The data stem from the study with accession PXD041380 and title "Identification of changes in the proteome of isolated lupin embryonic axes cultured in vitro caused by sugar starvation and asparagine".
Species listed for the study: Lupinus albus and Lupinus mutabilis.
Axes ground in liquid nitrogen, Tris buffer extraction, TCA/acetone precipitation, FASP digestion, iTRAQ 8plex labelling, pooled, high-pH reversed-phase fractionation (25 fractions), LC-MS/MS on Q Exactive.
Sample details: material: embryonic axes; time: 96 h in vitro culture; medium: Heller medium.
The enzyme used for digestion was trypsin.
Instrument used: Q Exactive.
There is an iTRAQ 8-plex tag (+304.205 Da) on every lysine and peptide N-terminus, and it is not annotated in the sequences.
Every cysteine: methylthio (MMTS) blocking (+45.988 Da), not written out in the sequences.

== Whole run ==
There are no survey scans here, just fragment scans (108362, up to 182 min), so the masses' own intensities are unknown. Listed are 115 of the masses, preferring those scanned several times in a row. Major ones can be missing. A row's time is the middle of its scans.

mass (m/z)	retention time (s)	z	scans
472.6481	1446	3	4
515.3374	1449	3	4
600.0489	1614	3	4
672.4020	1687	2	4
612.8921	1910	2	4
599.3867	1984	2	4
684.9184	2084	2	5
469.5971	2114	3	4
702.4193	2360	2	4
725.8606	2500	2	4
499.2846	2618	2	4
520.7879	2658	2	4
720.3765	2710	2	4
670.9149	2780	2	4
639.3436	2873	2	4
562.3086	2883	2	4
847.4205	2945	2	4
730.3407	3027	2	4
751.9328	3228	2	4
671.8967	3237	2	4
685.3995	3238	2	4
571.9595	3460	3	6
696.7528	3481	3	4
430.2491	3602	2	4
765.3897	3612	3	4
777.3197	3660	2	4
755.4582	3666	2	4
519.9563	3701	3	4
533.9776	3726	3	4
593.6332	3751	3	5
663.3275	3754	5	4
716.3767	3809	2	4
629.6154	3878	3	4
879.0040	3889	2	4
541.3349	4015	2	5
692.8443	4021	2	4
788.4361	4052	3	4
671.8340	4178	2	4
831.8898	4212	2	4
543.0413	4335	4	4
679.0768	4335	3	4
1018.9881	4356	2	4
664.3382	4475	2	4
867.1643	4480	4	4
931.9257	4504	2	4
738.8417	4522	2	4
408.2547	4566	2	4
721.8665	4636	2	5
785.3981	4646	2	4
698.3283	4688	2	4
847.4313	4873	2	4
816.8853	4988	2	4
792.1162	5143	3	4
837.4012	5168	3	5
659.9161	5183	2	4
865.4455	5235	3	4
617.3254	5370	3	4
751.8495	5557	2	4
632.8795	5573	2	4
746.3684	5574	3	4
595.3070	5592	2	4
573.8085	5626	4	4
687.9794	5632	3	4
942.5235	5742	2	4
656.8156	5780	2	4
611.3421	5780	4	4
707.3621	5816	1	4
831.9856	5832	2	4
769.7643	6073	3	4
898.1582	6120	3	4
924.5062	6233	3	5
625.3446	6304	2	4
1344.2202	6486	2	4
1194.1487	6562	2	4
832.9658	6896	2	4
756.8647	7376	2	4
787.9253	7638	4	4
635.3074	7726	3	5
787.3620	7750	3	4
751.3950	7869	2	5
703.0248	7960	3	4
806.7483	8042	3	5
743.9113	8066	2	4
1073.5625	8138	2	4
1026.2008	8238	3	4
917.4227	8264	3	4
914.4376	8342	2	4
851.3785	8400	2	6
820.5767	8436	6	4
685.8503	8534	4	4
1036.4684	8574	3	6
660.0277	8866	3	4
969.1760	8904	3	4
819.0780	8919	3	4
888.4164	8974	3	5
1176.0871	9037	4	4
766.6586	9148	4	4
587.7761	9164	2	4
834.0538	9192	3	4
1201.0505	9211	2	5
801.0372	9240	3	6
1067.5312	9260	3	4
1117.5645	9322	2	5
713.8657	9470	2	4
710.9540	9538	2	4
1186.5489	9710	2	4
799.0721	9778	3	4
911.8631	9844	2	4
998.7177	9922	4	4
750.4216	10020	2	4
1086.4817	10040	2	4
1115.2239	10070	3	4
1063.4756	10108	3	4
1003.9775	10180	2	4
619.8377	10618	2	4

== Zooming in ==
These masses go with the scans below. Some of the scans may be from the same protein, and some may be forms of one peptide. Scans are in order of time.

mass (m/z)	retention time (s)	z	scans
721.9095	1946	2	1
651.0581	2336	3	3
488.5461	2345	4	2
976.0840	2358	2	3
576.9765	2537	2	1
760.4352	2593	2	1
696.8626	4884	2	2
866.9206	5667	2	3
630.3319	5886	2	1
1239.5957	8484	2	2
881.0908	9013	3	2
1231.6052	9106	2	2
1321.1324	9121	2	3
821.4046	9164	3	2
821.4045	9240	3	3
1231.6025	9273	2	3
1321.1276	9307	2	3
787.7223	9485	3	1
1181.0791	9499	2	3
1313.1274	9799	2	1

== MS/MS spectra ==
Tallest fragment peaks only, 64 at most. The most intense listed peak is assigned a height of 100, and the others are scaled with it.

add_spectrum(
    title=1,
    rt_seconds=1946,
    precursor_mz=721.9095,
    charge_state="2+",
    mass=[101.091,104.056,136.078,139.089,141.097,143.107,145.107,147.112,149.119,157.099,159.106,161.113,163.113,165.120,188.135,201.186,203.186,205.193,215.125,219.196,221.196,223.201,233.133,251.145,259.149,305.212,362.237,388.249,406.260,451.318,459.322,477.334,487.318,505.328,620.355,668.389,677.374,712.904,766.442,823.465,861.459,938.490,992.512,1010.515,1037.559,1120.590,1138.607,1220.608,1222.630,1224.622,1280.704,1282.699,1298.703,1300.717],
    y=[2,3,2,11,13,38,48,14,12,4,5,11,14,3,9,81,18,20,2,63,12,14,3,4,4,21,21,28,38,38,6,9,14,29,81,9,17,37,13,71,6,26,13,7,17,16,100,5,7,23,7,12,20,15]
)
Likeliest peptide: TVDGPSMK
Assignment confidence: 99%
Protein: a variant or close relative of Glyceraldehyde-3-phosphate dehydrogenase (Lalb_Chr08g0236991, A0A6A4Q4Q5, Lupinus albus)
Fragment annotation: {"305.21": "cleaved tag", "406.26": "b1", "451.32": "y1", "477.33": "a2", "487.32": "b2-H2O", "505.33": "b2", "620.36": "b3", "677.37": "b4", "712.90": "p-H2O++", "766.44": "y4", "823.47": "y5", "861.46": "b6", "938.49": "y6", "1037.56": "y7"}

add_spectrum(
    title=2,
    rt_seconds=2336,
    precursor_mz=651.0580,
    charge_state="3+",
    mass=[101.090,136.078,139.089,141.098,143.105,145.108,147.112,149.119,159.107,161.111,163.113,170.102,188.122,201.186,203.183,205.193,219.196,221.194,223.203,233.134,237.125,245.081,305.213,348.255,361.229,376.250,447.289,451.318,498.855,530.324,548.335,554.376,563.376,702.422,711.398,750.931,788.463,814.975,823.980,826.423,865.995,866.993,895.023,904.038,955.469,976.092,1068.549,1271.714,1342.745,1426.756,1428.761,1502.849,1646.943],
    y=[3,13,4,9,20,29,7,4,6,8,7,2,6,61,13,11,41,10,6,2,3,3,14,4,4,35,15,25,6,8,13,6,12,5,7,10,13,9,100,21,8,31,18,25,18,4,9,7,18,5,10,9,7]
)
Likeliest peptide: AATYDEIKK
Assignment confidence: 99%
Protein: Glyceraldehyde-3-phosphate dehydrogenase (Lalb_Chr08g0236991, A0A6A4Q4Q5, Lupinus albus)
Fragment annotation: {"136.08": "imm Y", "305.21": "cleaved tag", "348.26": "a1", "376.25": "b1", "447.29": "b2", "451.32": "y1", "498.86": "y3++", "530.32": "b3-H2O", "548.34": "b3", "554.38": "y4-H2O++", "563.38": "y4++", "702.42": "y6++", "711.40": "b4", "750.93": "b8++", "788.46": "y8++", "826.42": "b5", "955.47": "b6", "1068.55": "b7"}

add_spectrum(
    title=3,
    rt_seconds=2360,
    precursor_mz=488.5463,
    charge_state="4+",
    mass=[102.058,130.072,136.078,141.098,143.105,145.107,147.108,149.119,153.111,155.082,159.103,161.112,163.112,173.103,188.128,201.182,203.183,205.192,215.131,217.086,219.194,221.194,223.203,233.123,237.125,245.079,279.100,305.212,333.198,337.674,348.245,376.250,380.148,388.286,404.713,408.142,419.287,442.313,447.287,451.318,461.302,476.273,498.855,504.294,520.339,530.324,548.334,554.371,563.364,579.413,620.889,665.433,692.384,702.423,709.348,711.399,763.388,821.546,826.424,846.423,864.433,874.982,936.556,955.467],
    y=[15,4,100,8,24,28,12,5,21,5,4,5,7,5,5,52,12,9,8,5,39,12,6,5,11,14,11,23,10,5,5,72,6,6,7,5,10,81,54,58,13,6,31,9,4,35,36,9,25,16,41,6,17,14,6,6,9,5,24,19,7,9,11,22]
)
Same neutral mass as scan 2, at another charge and at about the same time. Shared peaks include scan 2's b2, b3, b4, b5, b6, y1, y3++ and y6++.
Likeliest peptide: AATYDEIKK
Assignment confidence: 99%
Protein: Glyceraldehyde-3-phosphate dehydrogenase (Lalb_Chr08g0236991, A0A6A4Q4Q5, Lupinus albus)
Fragment annotation: {"136.08": "imm Y", "245.08": "int(DE)", "279.10": "int(YD)", "305.21": "cleaved tag", "376.25": "b1", "380.15": "int(TYD)", "408.14": "int(YDE)", "442.31": "y2++", "447.29": "b2", "451.32": "y1", "498.86": "y3++", "520.34": "a3", "530.32": "b3-H2O", "548.33": "b3", "554.37": "y4-H2O++", "620.89": "y5++", "702.42": "y6++", "711.40": "b4", "826.42": "b5", "955.47": "b6"}

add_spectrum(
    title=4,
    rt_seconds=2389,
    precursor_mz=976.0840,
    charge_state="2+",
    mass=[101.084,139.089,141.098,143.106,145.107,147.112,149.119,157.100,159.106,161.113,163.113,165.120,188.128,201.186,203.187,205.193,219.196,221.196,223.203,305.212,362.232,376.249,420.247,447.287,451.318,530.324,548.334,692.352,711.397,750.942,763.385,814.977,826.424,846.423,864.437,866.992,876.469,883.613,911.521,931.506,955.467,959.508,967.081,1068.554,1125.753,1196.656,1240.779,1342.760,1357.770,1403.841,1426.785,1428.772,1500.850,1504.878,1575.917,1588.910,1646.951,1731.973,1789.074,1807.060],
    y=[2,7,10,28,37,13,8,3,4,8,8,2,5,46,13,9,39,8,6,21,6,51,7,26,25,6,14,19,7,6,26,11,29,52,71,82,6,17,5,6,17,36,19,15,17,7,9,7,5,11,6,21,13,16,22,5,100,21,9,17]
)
The same neutral mass as scan 2, at another charge. Shared peaks include that scan's b1, b2, b3, b4, b5, b6, b7 and y1.
Likeliest peptide: AATYDEIKK
Assignment confidence: 99%
Protein: Glyceraldehyde-3-phosphate dehydrogenase (Lalb_Chr08g0236991, A0A6A4Q4Q5, Lupinus albus)
Fragment annotation: {"305.21": "cleaved tag", "376.25": "b1", "447.29": "b2", "451.32": "y1", "530.32": "b3-H2O", "548.33": "b3", "711.40": "b4", "826.42": "b5", "883.61": "y2", "955.47": "b6", "967.08": "p-H2O++", "1068.55": "b7", "1125.75": "y4", "1240.78": "y5", "1403.84": "y6", "1500.85": "b8", "1504.88": "y7", "1575.92": "y8"}

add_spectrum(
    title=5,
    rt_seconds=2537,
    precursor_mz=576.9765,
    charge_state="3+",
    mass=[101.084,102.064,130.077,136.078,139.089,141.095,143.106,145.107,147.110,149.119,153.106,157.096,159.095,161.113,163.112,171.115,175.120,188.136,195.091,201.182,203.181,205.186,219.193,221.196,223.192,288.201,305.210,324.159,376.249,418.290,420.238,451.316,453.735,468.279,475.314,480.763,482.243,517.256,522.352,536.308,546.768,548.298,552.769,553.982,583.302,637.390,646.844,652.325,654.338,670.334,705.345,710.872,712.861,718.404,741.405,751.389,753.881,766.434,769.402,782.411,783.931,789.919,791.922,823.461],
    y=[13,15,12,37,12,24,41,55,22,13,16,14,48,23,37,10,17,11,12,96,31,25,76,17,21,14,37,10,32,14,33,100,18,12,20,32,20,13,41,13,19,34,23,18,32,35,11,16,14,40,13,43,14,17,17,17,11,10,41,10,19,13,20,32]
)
Likeliest peptide: YDSVHGQ(deam)WK
Assignment confidence: 99%
Protein: Glyceraldehyde-3-phosphate dehydrogenase (Lalb_Chr08g0236991, A0A6A4Q4Q5, Lupinus albus)
Fragment annotation: {"136.08": "imm Y", "305.21": "cleaved tag", "451.32": "y1", "453.74": "b5++", "468.28": "b1", "480.76": "y5++", "482.24": "b6++", "546.77": "b7++", "583.30": "b2", "637.39": "y2", "652.33": "b3-H2O", "670.33": "b3", "741.41": "a4", "751.39": "b4-H2O", "766.43": "y3", "769.40": "b4", "823.46": "y4"}

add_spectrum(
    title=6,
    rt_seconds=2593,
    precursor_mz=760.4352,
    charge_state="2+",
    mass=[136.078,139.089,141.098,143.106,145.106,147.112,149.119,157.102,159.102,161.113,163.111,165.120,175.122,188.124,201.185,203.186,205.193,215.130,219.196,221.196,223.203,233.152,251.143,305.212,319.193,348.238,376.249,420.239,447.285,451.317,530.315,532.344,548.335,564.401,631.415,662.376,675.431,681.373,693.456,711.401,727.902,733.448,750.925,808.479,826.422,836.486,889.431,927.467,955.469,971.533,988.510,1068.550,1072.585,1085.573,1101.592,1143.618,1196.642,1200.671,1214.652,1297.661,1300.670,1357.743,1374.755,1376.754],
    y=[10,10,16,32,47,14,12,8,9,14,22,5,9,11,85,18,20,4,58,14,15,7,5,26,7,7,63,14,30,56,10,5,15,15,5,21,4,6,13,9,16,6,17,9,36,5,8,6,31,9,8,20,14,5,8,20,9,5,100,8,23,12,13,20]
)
Likeliest peptide: AATYDEIK via the M+1 peak
Assignment confidence: 99%
Protein: Glyceraldehyde-3-phosphate dehydrogenase (Lalb_Chr08g0236991, A0A6A4Q4Q5, Lupinus albus)
Fragment annotation: {"136.08": "imm Y", "305.21": "cleaved tag", "376.25": "b1", "447.29": "b2", "451.32": "y1", "548.34": "b3", "564.40": "y2", "675.43": "y3-H2O", "711.40": "b4", "750.93": "p-H2O++", "808.48": "y4", "826.42": "b5", "927.47": "a6", "955.47": "b6", "971.53": "y5", "1068.55": "b7", "1072.59": "y6", "1143.62": "y7"}

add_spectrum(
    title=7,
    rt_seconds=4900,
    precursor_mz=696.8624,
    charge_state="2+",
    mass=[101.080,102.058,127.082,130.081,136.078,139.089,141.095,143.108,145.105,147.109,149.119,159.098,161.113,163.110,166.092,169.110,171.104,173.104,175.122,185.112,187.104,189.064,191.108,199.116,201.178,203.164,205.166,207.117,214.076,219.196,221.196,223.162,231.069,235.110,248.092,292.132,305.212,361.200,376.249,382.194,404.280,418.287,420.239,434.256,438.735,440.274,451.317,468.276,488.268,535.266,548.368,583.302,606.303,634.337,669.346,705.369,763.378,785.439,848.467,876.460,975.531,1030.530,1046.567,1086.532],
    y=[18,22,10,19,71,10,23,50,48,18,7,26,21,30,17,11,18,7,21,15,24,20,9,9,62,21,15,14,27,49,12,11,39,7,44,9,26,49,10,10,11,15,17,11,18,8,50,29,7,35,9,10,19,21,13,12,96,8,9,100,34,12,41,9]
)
Likeliest peptide: DDVELVAVND
Assignment confidence: 99%
Protein: Glyceraldehyde-3-phosphate dehydrogenase (Lalb_Chr08g0236991, A0A6A4Q4Q5, Lupinus albus)
Fragment annotation: {"305.21": "cleaved tag", "420.24": "b1", "535.27": "b2", "634.34": "b3", "763.38": "b4", "848.47": "a5", "876.46": "b5", "975.53": "b6", "1046.57": "b7"}

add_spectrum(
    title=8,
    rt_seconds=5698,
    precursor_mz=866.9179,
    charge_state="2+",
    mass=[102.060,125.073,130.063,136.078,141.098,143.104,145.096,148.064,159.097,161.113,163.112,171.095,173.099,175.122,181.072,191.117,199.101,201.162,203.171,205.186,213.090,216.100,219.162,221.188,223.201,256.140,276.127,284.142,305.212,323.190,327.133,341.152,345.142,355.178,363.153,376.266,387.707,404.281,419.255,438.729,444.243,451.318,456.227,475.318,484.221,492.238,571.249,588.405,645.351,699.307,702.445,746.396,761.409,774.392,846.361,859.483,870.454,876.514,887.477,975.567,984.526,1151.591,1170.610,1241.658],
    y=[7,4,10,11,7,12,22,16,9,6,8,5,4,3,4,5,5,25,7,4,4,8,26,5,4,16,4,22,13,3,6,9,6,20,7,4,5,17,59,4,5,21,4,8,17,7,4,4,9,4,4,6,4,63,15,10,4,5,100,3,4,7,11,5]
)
Likeliest peptide: NPEEIPWAESGAE
Assignment confidence: 99%
Protein: Glyceraldehyde-3-phosphate dehydrogenase (Lalb_Chr08g0236991, A0A6A4Q4Q5, Lupinus albus)
Fragment annotation: {"216.10": "int(SGA)", "305.21": "cleaved tag", "345.14": "y4-H2O", "355.18": "int(PWA)", "363.15": "y4", "419.26": "b1", "484.22": "int(PWAE)", "571.25": "int(PWAES)", "645.35": "b3", "746.40": "a4", "774.39": "b4", "846.36": "y8", "859.48": "a5", "870.45": "b5-NH3", "887.48": "b5", "984.53": "b6", "1170.61": "b7"}

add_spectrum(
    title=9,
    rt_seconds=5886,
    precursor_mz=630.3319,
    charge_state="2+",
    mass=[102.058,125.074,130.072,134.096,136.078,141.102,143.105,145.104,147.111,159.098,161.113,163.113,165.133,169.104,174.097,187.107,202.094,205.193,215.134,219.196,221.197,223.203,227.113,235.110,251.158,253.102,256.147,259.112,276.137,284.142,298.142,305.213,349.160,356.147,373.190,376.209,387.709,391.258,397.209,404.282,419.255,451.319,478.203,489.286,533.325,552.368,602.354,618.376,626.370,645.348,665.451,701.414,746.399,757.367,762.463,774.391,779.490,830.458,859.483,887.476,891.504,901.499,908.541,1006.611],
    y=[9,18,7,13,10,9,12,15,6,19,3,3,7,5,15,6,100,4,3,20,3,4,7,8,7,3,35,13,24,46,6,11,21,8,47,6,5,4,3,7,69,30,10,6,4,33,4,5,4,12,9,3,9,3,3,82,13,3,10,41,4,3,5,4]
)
Relative to scan 8, the neutral mass is about 473.17 Da lighter. Recurring here: scan 8's b1, b3, b4 and b5. Shifted by that mass: that scan's y8 to 373.19 (y3 here).
Likeliest peptide: NPEEIPWA
Assignment confidence: 95%
Protein: Glyceraldehyde-3-phosphate dehydrogenase (Lalb_Chr08g0236991, A0A6A4Q4Q5, Lupinus albus)
Fragment annotation: {"276.14": "y2", "305.21": "cleaved tag", "356.15": "int(PEE)", "373.19": "y3", "391.26": "a1", "419.26": "b1", "645.35": "b3", "746.40": "a4", "757.37": "b4-NH3", "774.39": "b4", "859.48": "a5", "887.48": "b5"}

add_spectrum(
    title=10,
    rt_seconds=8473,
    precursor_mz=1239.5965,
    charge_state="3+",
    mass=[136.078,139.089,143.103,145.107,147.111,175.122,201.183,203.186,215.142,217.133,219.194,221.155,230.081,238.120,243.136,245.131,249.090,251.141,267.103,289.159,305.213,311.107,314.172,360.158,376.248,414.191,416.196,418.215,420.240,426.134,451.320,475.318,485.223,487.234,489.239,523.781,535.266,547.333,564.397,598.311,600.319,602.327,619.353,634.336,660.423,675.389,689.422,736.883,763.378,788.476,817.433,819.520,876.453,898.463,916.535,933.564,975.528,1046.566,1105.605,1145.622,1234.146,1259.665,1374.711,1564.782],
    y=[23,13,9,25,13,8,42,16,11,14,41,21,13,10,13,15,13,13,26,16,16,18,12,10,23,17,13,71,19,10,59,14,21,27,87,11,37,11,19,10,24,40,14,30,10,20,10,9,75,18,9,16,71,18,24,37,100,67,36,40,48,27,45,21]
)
Likeliest peptide: DDVELVAVNDPFITTDYMTYM(ox)FKYDS
Assignment confidence: 45%
Could also be: DDVELVAVNDPFITTDYM(ox)TYMFKYDS 40%
Protein: Glyceraldehyde-3-phosphate dehydrogenase (Lalb_Chr08g0236991, A0A6A4Q4Q5, Lupinus albus)
Fragment annotation under the best match: {"136.08": "imm Y", "305.21": "cleaved tag", "420.24": "b1", "535.27": "b2", "634.34": "b3", "763.38": "b4", "876.45": "b5", "975.53": "b6", "1046.57": "b7", "1145.62": "b8", "1259.67": "b9", "1374.71": "b10"}

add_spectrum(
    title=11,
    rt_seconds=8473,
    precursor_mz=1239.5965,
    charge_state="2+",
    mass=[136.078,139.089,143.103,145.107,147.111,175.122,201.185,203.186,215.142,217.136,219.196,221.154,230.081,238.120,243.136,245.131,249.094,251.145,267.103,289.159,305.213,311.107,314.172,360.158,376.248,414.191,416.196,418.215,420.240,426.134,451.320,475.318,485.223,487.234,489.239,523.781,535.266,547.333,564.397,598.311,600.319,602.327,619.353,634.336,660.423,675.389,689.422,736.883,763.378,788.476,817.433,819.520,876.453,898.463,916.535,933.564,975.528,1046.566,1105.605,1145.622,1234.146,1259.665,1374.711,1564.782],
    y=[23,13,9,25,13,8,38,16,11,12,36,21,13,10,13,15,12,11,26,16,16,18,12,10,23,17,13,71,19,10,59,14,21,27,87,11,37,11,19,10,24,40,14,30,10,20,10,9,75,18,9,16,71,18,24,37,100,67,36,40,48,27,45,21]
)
Against scan 7, the neutral mass is about 1085.47 Da heavier. Recurring here: that scan's b1, b2, b3, b4, b5, b6 and b7.
Likeliest peptide: DDVELVAVNDPFITTDYM(ox)T
Assignment confidence: 99%
Protein: Glyceraldehyde-3-phosphate dehydrogenase (Lalb_Chr08g0236991, A0A6A4Q4Q5, Lupinus albus)
Fragment annotation: {"136.08": "imm Y", "249.09": "y2-H2O", "267.10": "y2", "305.21": "cleaved tag", "360.16": "int(DPF)", "420.24": "b1", "426.13": "int(DYM(ox))", "535.27": "b2", "634.34": "b3", "763.38": "b4", "876.45": "b5", "975.53": "b6", "1046.57": "b7", "1145.62": "b8", "1259.67": "b9", "1374.71": "b10"}

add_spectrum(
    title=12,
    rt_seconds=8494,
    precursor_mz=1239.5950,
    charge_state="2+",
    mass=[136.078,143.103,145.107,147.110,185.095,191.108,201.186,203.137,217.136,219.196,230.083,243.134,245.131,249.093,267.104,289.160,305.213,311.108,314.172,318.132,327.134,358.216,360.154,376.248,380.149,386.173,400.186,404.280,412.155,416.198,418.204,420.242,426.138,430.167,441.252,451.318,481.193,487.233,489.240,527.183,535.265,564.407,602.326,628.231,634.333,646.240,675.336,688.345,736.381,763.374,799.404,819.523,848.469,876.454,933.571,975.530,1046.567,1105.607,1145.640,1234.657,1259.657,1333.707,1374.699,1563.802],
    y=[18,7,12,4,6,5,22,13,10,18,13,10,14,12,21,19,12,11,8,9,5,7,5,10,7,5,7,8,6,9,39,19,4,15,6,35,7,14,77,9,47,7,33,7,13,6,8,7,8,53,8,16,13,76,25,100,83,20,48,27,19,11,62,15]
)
Same precursor as scan 11 and at about the same time. Shared peaks include scan 11's b4, b5, b6, b7, b8, b9, b10 and y2.
Likeliest peptide: DDVELVAVNDPFITTDYM(ox)T
Assignment confidence: 99%
Protein: Glyceraldehyde-3-phosphate dehydrogenase (Lalb_Chr08g0236991, A0A6A4Q4Q5, Lupinus albus)
Fragment annotation: {"136.08": "imm Y", "243.13": "int(EL)", "245.13": "int(PF)", "249.09": "y2-H2O", "267.10": "y2", "305.21": "cleaved tag", "311.11": "int(YM(ox))", "318.13": "int(TTD)", "360.15": "int(DPF)", "412.16": "y3-H2O", "420.24": "b1", "430.17": "y3", "481.19": "y4-CH4SO", "527.18": "y4-H2O", "535.27": "b2", "628.23": "y5-H2O", "634.33": "b3", "646.24": "y5", "675.34": "int(PFITTD)", "763.37": "b4", "848.47": "a5", "876.45": "b5", "975.53": "b6", "1046.57": "b7", "1145.64": "b8", "1259.66": "b9", "1374.70": "b10"}

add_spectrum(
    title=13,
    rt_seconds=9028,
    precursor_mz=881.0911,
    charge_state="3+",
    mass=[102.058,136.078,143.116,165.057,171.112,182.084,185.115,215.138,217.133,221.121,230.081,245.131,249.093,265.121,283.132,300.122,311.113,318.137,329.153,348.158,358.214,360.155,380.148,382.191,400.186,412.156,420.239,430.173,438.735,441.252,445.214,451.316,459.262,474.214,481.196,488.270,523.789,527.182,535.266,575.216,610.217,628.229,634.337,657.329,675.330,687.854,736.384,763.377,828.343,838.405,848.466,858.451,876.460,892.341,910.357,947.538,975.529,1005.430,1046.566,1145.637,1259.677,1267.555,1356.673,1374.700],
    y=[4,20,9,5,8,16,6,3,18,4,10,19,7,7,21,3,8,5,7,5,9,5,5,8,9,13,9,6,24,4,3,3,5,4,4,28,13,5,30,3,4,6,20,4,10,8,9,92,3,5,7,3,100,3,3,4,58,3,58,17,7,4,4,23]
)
Compared with scan 11, this peptide measures about 163.07 Da heavier. The peaks in common include scan 11's b3, b4, b5, b6, b7, b8, b9 and b10.
Likeliest peptide: DDVELVAVNDPFITTDYM(ox)TY
Assignment confidence: 99%
Protein: Glyceraldehyde-3-phosphate dehydrogenase (Lalb_Chr08g0236991, A0A6A4Q4Q5, Lupinus albus)
Fragment annotation: {"136.08": "imm Y", "171.11": "int(VA)", "215.14": "int(IT)", "217.13": "int(PF-CO)", "245.13": "int(PF)", "249.09": "int(M(ox)T)", "265.12": "y2-H2O", "283.13": "y2", "358.21": "int(PFI)", "360.16": "int(DPF)", "412.16": "y3-H2O", "420.24": "b1", "459.26": "int(PFIT)", "481.20": "int(TTDY)", "527.18": "int(TDYM(ox))", "535.27": "b2", "575.22": "y4-H2O", "634.34": "b3", "675.33": "int(PFITTD)", "763.38": "b4", "848.47": "a5", "858.45": "b5-H2O", "876.46": "b5", "892.34": "y7-H2O", "910.36": "y7", "947.54": "a6", "975.53": "b6", "1005.43": "y8-H2O", "1046.57": "b7", "1145.64": "b8", "1259.68": "b9", "1267.56": "y10", "1374.70": "b10"}

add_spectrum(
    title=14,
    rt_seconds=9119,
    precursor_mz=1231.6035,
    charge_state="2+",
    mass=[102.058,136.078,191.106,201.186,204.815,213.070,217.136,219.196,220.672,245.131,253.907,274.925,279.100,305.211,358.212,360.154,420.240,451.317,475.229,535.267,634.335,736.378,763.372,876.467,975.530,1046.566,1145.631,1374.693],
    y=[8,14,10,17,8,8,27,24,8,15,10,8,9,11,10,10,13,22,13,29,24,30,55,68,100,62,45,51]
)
Against scan 12, this peptide measures about 15.98 Da lighter. Shared peaks include scan 12's b2, b3, b4, b5, b6, b7, b8 and b10.
Likeliest peptide: DDVELVAVNDPFITTDYMT
Assignment confidence: 99%
Protein: Glyceraldehyde-3-phosphate dehydrogenase (Lalb_Chr08g0236991, A0A6A4Q4Q5, Lupinus albus)
Fragment annotation: {"136.08": "imm Y", "217.14": "int(PF-CO)", "245.13": "int(PF)", "279.10": "int(DY)", "305.21": "cleaved tag", "358.21": "int(PFI)", "360.15": "int(DPF)", "420.24": "b1", "535.27": "b2", "634.34": "b3", "763.37": "b4", "876.47": "b5", "975.53": "b6", "1046.57": "b7", "1145.63": "b8", "1374.69": "b10"}

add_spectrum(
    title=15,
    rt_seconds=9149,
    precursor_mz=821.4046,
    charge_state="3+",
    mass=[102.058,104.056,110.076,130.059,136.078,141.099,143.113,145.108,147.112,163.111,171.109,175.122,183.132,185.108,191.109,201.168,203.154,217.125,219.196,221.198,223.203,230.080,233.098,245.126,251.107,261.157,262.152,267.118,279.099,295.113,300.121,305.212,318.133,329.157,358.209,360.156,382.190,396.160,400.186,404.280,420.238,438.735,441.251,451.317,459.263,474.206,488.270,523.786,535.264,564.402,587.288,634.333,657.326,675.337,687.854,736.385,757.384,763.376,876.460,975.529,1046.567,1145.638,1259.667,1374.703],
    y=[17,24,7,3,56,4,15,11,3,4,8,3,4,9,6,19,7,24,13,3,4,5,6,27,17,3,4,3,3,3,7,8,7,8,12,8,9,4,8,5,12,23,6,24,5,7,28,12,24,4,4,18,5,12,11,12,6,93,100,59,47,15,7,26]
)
The same neutral mass as scan 14, in a different charge state. Recurring here: that scan's b2, b3, b4, b5, b6, b7, b8 and b10.
Likeliest peptide: DDVELVAVNDPFITTDYMT
Assignment confidence: 99%
Protein: Glyceraldehyde-3-phosphate dehydrogenase (Lalb_Chr08g0236991, A0A6A4Q4Q5, Lupinus albus)
Fragment annotation: {"233.10": "y2-H2O", "245.13": "int(PF)", "251.11": "y2", "261.16": "int(FI)", "279.10": "int(DY)", "295.11": "int(YM)", "305.21": "cleaved tag", "358.21": "int(PFI)", "360.16": "int(DPF)", "396.16": "y3-H2O", "420.24": "b1", "535.26": "b2", "634.33": "b3", "675.34": "int(PFITTD)", "763.38": "b4", "876.46": "b5", "975.53": "b6", "1046.57": "b7", "1145.64": "b8", "1259.67": "b9", "1374.70": "b10"}

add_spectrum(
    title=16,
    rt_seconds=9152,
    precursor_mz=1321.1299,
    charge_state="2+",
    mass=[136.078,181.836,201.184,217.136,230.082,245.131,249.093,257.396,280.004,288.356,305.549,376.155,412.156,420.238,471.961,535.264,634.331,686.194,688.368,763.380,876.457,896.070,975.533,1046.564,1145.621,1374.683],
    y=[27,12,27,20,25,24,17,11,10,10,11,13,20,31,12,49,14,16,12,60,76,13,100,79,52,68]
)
Same neutral mass as scan 13, in a different charge state, but 2 min later. Recurring here: that scan's b2, b3, b4, b5, b6, b7, b8 and b10.
Likeliest peptide: DDVELVAVNDPFITTDYM(ox)TY
Assignment confidence: 90%
Protein: Glyceraldehyde-3-phosphate dehydrogenase (Lalb_Chr08g0236991, A0A6A4Q4Q5, Lupinus albus)
Fragment annotation: {"136.08": "imm Y", "412.16": "y3-H2O", "420.24": "b1", "535.26": "b2", "634.33": "b3", "763.38": "b4", "876.46": "b5", "975.53": "b6", "1046.56": "b7", "1145.62": "b8", "1374.68": "b10"}

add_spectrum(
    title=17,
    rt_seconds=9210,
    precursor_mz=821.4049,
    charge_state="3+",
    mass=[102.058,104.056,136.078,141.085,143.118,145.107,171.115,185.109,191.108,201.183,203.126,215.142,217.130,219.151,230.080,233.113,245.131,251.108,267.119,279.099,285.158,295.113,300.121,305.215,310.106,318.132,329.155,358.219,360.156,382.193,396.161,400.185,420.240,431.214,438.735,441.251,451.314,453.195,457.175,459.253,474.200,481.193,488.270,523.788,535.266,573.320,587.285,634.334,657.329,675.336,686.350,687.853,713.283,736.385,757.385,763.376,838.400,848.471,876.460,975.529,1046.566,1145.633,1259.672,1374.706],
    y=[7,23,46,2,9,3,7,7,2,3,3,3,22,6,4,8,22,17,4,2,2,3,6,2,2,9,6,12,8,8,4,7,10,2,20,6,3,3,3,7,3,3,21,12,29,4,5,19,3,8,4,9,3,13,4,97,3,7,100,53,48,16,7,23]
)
Same neutral mass as scan 14, in a different charge state, but 2 min later. The peaks in common include scan 14's b2, b3, b4, b5, b6, b7, b8 and b10.
Likeliest peptide: DDVELVAVNDPFITTDYMT
Assignment confidence: 99%
Protein: Glyceraldehyde-3-phosphate dehydrogenase (Lalb_Chr08g0236991, A0A6A4Q4Q5, Lupinus albus)
Fragment annotation: {"251.11": "y2", "279.10": "int(DY)", "295.11": "int(YM)", "305.22": "cleaved tag", "360.16": "int(DPF)", "396.16": "y3-H2O", "400.19": "int(AVND)", "420.24": "b1", "431.21": "int(ITTD)", "474.20": "int(NDPF)", "481.19": "int(TTDY)", "535.27": "b2", "634.33": "b3", "675.34": "int(PFITTD)", "713.28": "y6-H2O", "763.38": "b4", "848.47": "a5", "876.46": "b5", "975.53": "b6", "1046.57": "b7", "1145.63": "b8", "1259.67": "b9", "1374.71": "b10"}

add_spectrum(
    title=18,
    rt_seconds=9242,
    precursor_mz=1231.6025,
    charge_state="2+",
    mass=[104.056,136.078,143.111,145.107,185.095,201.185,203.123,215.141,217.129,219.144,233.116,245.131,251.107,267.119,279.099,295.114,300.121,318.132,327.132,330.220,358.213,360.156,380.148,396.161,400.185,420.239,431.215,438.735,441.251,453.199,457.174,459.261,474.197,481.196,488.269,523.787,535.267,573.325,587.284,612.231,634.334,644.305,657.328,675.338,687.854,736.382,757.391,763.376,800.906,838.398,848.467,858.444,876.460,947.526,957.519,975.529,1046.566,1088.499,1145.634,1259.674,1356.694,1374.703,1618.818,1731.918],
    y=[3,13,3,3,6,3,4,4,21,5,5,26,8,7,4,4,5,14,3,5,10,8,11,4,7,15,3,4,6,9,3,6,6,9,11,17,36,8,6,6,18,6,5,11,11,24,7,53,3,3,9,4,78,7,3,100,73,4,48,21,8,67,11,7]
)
The same neutral mass as scan 15, at another charge, but 2 min later. Recurring here: that scan's b4, b5, b6, b7, b8, b9, b10 and y2.
Likeliest peptide: DDVELVAVNDPFITTDYMT
Assignment confidence: 99%
Protein: Glyceraldehyde-3-phosphate dehydrogenase (Lalb_Chr08g0236991, A0A6A4Q4Q5, Lupinus albus)
Fragment annotation: {"251.11": "y2", "279.10": "int(DY)", "300.12": "int(TTD-H2O)", "318.13": "int(TTD)", "327.13": "int(NDP)", "358.21": "int(PFI)", "360.16": "int(DPF)", "380.15": "int(TDY)", "396.16": "y3-H2O", "400.19": "int(AVND)", "420.24": "b1", "431.22": "int(ITTD)", "459.26": "int(PFIT)", "474.20": "int(NDPF)", "481.20": "int(TTDY)", "535.27": "b2", "612.23": "y5-H2O", "634.33": "b3", "675.34": "int(PFITTD)", "763.38": "b4", "848.47": "a5", "858.44": "b5-H2O", "876.46": "b5", "957.52": "b6-H2O", "975.53": "b6", "1046.57": "b7", "1088.50": "y9", "1145.63": "b8", "1259.67": "b9", "1356.69": "b10-H2O", "1374.70": "b10", "1618.82": "b12", "1731.92": "b13"}

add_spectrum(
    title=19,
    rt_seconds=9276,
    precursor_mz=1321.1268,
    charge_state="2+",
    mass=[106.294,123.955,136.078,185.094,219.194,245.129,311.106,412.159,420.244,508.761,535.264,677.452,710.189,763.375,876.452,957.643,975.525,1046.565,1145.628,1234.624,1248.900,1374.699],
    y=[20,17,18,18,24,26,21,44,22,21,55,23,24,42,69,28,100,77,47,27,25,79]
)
Same precursor as scan 16, but 2 min later. The peaks in common include that scan's b1, b2, b4, b5, b6, b7, b8 and b10.
Likeliest peptide: DDVELVAVNDPFITTDYM(ox)TY
Assignment confidence: 90%
Protein: Glyceraldehyde-3-phosphate dehydrogenase (Lalb_Chr08g0236991, A0A6A4Q4Q5, Lupinus albus)
Fragment annotation: {"245.13": "int(PF)", "311.11": "int(YM(ox))", "420.24": "b1", "535.26": "b2", "763.38": "b4", "876.45": "b5", "975.53": "b6", "1046.57": "b7", "1145.63": "b8", "1374.70": "b10"}

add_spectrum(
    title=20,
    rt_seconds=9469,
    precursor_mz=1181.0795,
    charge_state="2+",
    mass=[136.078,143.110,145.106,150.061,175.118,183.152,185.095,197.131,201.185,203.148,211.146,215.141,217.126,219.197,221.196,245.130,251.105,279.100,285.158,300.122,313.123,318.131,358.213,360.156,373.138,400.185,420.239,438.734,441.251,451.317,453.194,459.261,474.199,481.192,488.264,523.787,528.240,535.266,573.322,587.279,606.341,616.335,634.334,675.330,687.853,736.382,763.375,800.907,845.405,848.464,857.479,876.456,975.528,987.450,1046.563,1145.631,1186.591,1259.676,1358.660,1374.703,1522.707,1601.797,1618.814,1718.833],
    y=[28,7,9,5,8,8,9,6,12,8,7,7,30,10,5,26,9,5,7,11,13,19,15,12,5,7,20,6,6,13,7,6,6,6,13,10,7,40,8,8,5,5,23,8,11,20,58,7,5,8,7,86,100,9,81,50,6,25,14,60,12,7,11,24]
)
Against scan 18, this peptide measures about 101.05 Da lighter. Shared peaks include that scan's b4, b5, b6, b7, b8, b9, b10 and b12. Shifted by that mass: that scan's y9 to 987.45 (y8 here).
Likeliest peptide: DDVELVAVNDPFITTDYM
Assignment confidence: 99%
Protein: Glyceraldehyde-3-phosphate dehydrogenase (Lalb_Chr08g0236991, A0A6A4Q4Q5, Lupinus albus)
Fragment annotation: {"136.08": "imm Y", "279.10": "int(DY)", "285.16": "int(AVN)", "313.12": "y2", "318.13": "int(TTD)", "358.21": "int(PFI)", "360.16": "int(DPF)", "420.24": "b1", "459.26": "int(PFIT)", "474.20": "int(NDPF)", "481.19": "int(TTDY)", "535.27": "b2", "606.34": "a3", "634.33": "b3", "675.33": "int(PFITTD)", "763.38": "b4", "848.46": "a5", "876.46": "b5", "975.53": "b6", "987.45": "y8", "1046.56": "b7", "1145.63": "b8", "1259.68": "b9", "1374.70": "b10", "1601.80": "b12-NH3", "1618.81": "b12"}

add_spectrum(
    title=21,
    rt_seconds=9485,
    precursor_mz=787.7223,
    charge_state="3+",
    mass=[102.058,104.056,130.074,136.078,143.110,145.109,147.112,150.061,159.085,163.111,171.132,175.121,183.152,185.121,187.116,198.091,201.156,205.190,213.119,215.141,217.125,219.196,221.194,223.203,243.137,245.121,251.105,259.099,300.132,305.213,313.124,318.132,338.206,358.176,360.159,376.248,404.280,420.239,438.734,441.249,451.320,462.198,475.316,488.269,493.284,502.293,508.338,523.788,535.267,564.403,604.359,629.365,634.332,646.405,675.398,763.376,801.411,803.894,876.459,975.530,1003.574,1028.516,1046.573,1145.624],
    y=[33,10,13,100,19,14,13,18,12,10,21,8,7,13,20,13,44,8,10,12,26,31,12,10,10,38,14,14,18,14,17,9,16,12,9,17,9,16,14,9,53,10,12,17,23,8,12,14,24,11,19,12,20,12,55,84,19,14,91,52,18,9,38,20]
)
The same neutral mass as scan 20, in a different charge state and at about the same time. The peaks in common include that scan's b2, b3, b4, b5, b6, b7, b8 and y2.
Likeliest peptide: DDVELVAVNDPFITTDYM
Assignment confidence: 99%
Protein: Glyceraldehyde-3-phosphate dehydrogenase (Lalb_Chr08g0236991, A0A6A4Q4Q5, Lupinus albus)
Fragment annotation: {"104.06": "imm M", "136.08": "imm Y", "150.06": "y1", "305.21": "cleaved tag", "313.12": "y2", "318.13": "int(TTD)", "420.24": "b1", "535.27": "b2", "634.33": "b3", "763.38": "b4", "876.46": "b5", "975.53": "b6", "1046.57": "b7", "1145.62": "b8"}

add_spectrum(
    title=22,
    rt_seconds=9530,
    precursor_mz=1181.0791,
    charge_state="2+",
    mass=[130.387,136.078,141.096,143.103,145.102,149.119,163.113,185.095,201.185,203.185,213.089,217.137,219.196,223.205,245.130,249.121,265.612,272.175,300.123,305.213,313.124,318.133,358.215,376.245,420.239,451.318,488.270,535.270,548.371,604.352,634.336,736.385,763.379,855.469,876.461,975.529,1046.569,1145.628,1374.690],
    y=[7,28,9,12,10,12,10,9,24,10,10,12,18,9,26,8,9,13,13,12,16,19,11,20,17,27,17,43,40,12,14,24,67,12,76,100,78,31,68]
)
The same precursor as scan 20. Shared peaks include scan 20's b3, b4, b5, b6, b7, b8, b10 and y2.
Likeliest peptide: DDVELVAVNDPFITTDYM
Assignment confidence: 99%
Protein: Glyceraldehyde-3-phosphate dehydrogenase (Lalb_Chr08g0236991, A0A6A4Q4Q5, Lupinus albus)
Fragment annotation: {"136.08": "imm Y", "213.09": "int(DP)", "245.13": "int(PF)", "305.21": "cleaved tag", "313.12": "y2", "358.22": "int(PFI)", "420.24": "b1", "535.27": "b2", "634.34": "b3", "763.38": "b4", "876.46": "b5", "975.53": "b6", "1046.57": "b7", "1145.63": "b8", "1374.69": "b10"}

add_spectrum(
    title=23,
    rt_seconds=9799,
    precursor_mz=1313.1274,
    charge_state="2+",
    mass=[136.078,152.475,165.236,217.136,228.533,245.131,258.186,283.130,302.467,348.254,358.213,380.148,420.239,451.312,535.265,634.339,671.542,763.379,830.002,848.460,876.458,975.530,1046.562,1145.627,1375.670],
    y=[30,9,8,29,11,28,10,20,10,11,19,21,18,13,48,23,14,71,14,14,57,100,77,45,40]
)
Against scan 19, this peptide measures about 16.00 Da lighter. The peaks in common include that scan's b1, b2, b4, b5, b6, b7 and b8.
Likeliest peptide: DDVELVAVNDPFITTDYMTY
Assignment confidence: 90%
Protein: Glyceraldehyde-3-phosphate dehydrogenase (Lalb_Chr08g0236991, A0A6A4Q4Q5, Lupinus albus)
Fragment annotation: {"136.08": "imm Y", "245.13": "int(PF)", "283.13": "y2", "358.21": "int(PFI)", "380.15": "int(TDY)", "420.24": "b1", "535.27": "b2", "634.34": "b3", "763.38": "b4", "876.46": "b5", "975.53": "b6", "1046.56": "b7", "1145.63": "b8"}

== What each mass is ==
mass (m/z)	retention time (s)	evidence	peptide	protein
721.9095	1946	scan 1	TVDGPSMK	a variant or close relative of Glyceraldehyde-3-phosphate dehydrogenase (A0A6A4Q4Q5)
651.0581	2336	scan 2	AATYDEIKK	Glyceraldehyde-3-phosphate dehydrogenase (A0A6A4Q4Q5)
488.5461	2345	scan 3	AATYDEIKK	Glyceraldehyde-3-phosphate dehydrogenase (A0A6A4Q4Q5)
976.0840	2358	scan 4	AATYDEIKK	Glyceraldehyde-3-phosphate dehydrogenase (A0A6A4Q4Q5)
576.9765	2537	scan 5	YDSVHGQ(deam)WK	Glyceraldehyde-3-phosphate dehydrogenase (A0A6A4Q4Q5)
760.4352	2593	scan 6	AATYDEIK via the M+1 peak	Glyceraldehyde-3-phosphate dehydrogenase (A0A6A4Q4Q5)
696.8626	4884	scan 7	DDVELVAVND	Glyceraldehyde-3-phosphate dehydrogenase (A0A6A4Q4Q5)
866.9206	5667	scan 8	NPEEIPWAESGAE	Glyceraldehyde-3-phosphate dehydrogenase (A0A6A4Q4Q5)
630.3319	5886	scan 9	NPEEIPWA	Glyceraldehyde-3-phosphate dehydrogenase (A0A6A4Q4Q5)
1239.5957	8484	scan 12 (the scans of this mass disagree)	DDVELVAVNDPFITTDYM(ox)T	Glyceraldehyde-3-phosphate dehydrogenase (A0A6A4Q4Q5)
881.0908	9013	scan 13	DDVELVAVNDPFITTDYM(ox)TY	Glyceraldehyde-3-phosphate dehydrogenase (A0A6A4Q4Q5)
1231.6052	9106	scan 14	DDVELVAVNDPFITTDYMT	Glyceraldehyde-3-phosphate dehydrogenase (A0A6A4Q4Q5)
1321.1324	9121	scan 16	DDVELVAVNDPFITTDYM(ox)TY	Glyceraldehyde-3-phosphate dehydrogenase (A0A6A4Q4Q5)
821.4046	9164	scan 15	DDVELVAVNDPFITTDYMT	Glyceraldehyde-3-phosphate dehydrogenase (A0A6A4Q4Q5)
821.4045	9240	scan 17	DDVELVAVNDPFITTDYMT	Glyceraldehyde-3-phosphate dehydrogenase (A0A6A4Q4Q5)
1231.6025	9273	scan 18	DDVELVAVNDPFITTDYMT	Glyceraldehyde-3-phosphate dehydrogenase (A0A6A4Q4Q5)
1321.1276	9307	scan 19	DDVELVAVNDPFITTDYM(ox)TY	Glyceraldehyde-3-phosphate dehydrogenase (A0A6A4Q4Q5)
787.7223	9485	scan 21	DDVELVAVNDPFITTDYM	Glyceraldehyde-3-phosphate dehydrogenase (A0A6A4Q4Q5)
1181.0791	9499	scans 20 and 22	DDVELVAVNDPFITTDYM	Glyceraldehyde-3-phosphate dehydrogenase (A0A6A4Q4Q5)
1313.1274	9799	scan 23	DDVELVAVNDPFITTDYMTY	Glyceraldehyde-3-phosphate dehydrogenase (A0A6A4Q4Q5)

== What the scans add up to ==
- Scans 1, 2, 3, 4, 5, 6, 7, 8, 9, 10, 11, 12, 13, 14, 15, 16, 17, 18, 19, 20, 21, 22 and 23: 11 peptides of Glyceraldehyde-3-phosphate dehydrogenase (Lalb_Chr08g0236991, A0A6A4Q4Q5, Lupinus albus) or of its close relatives.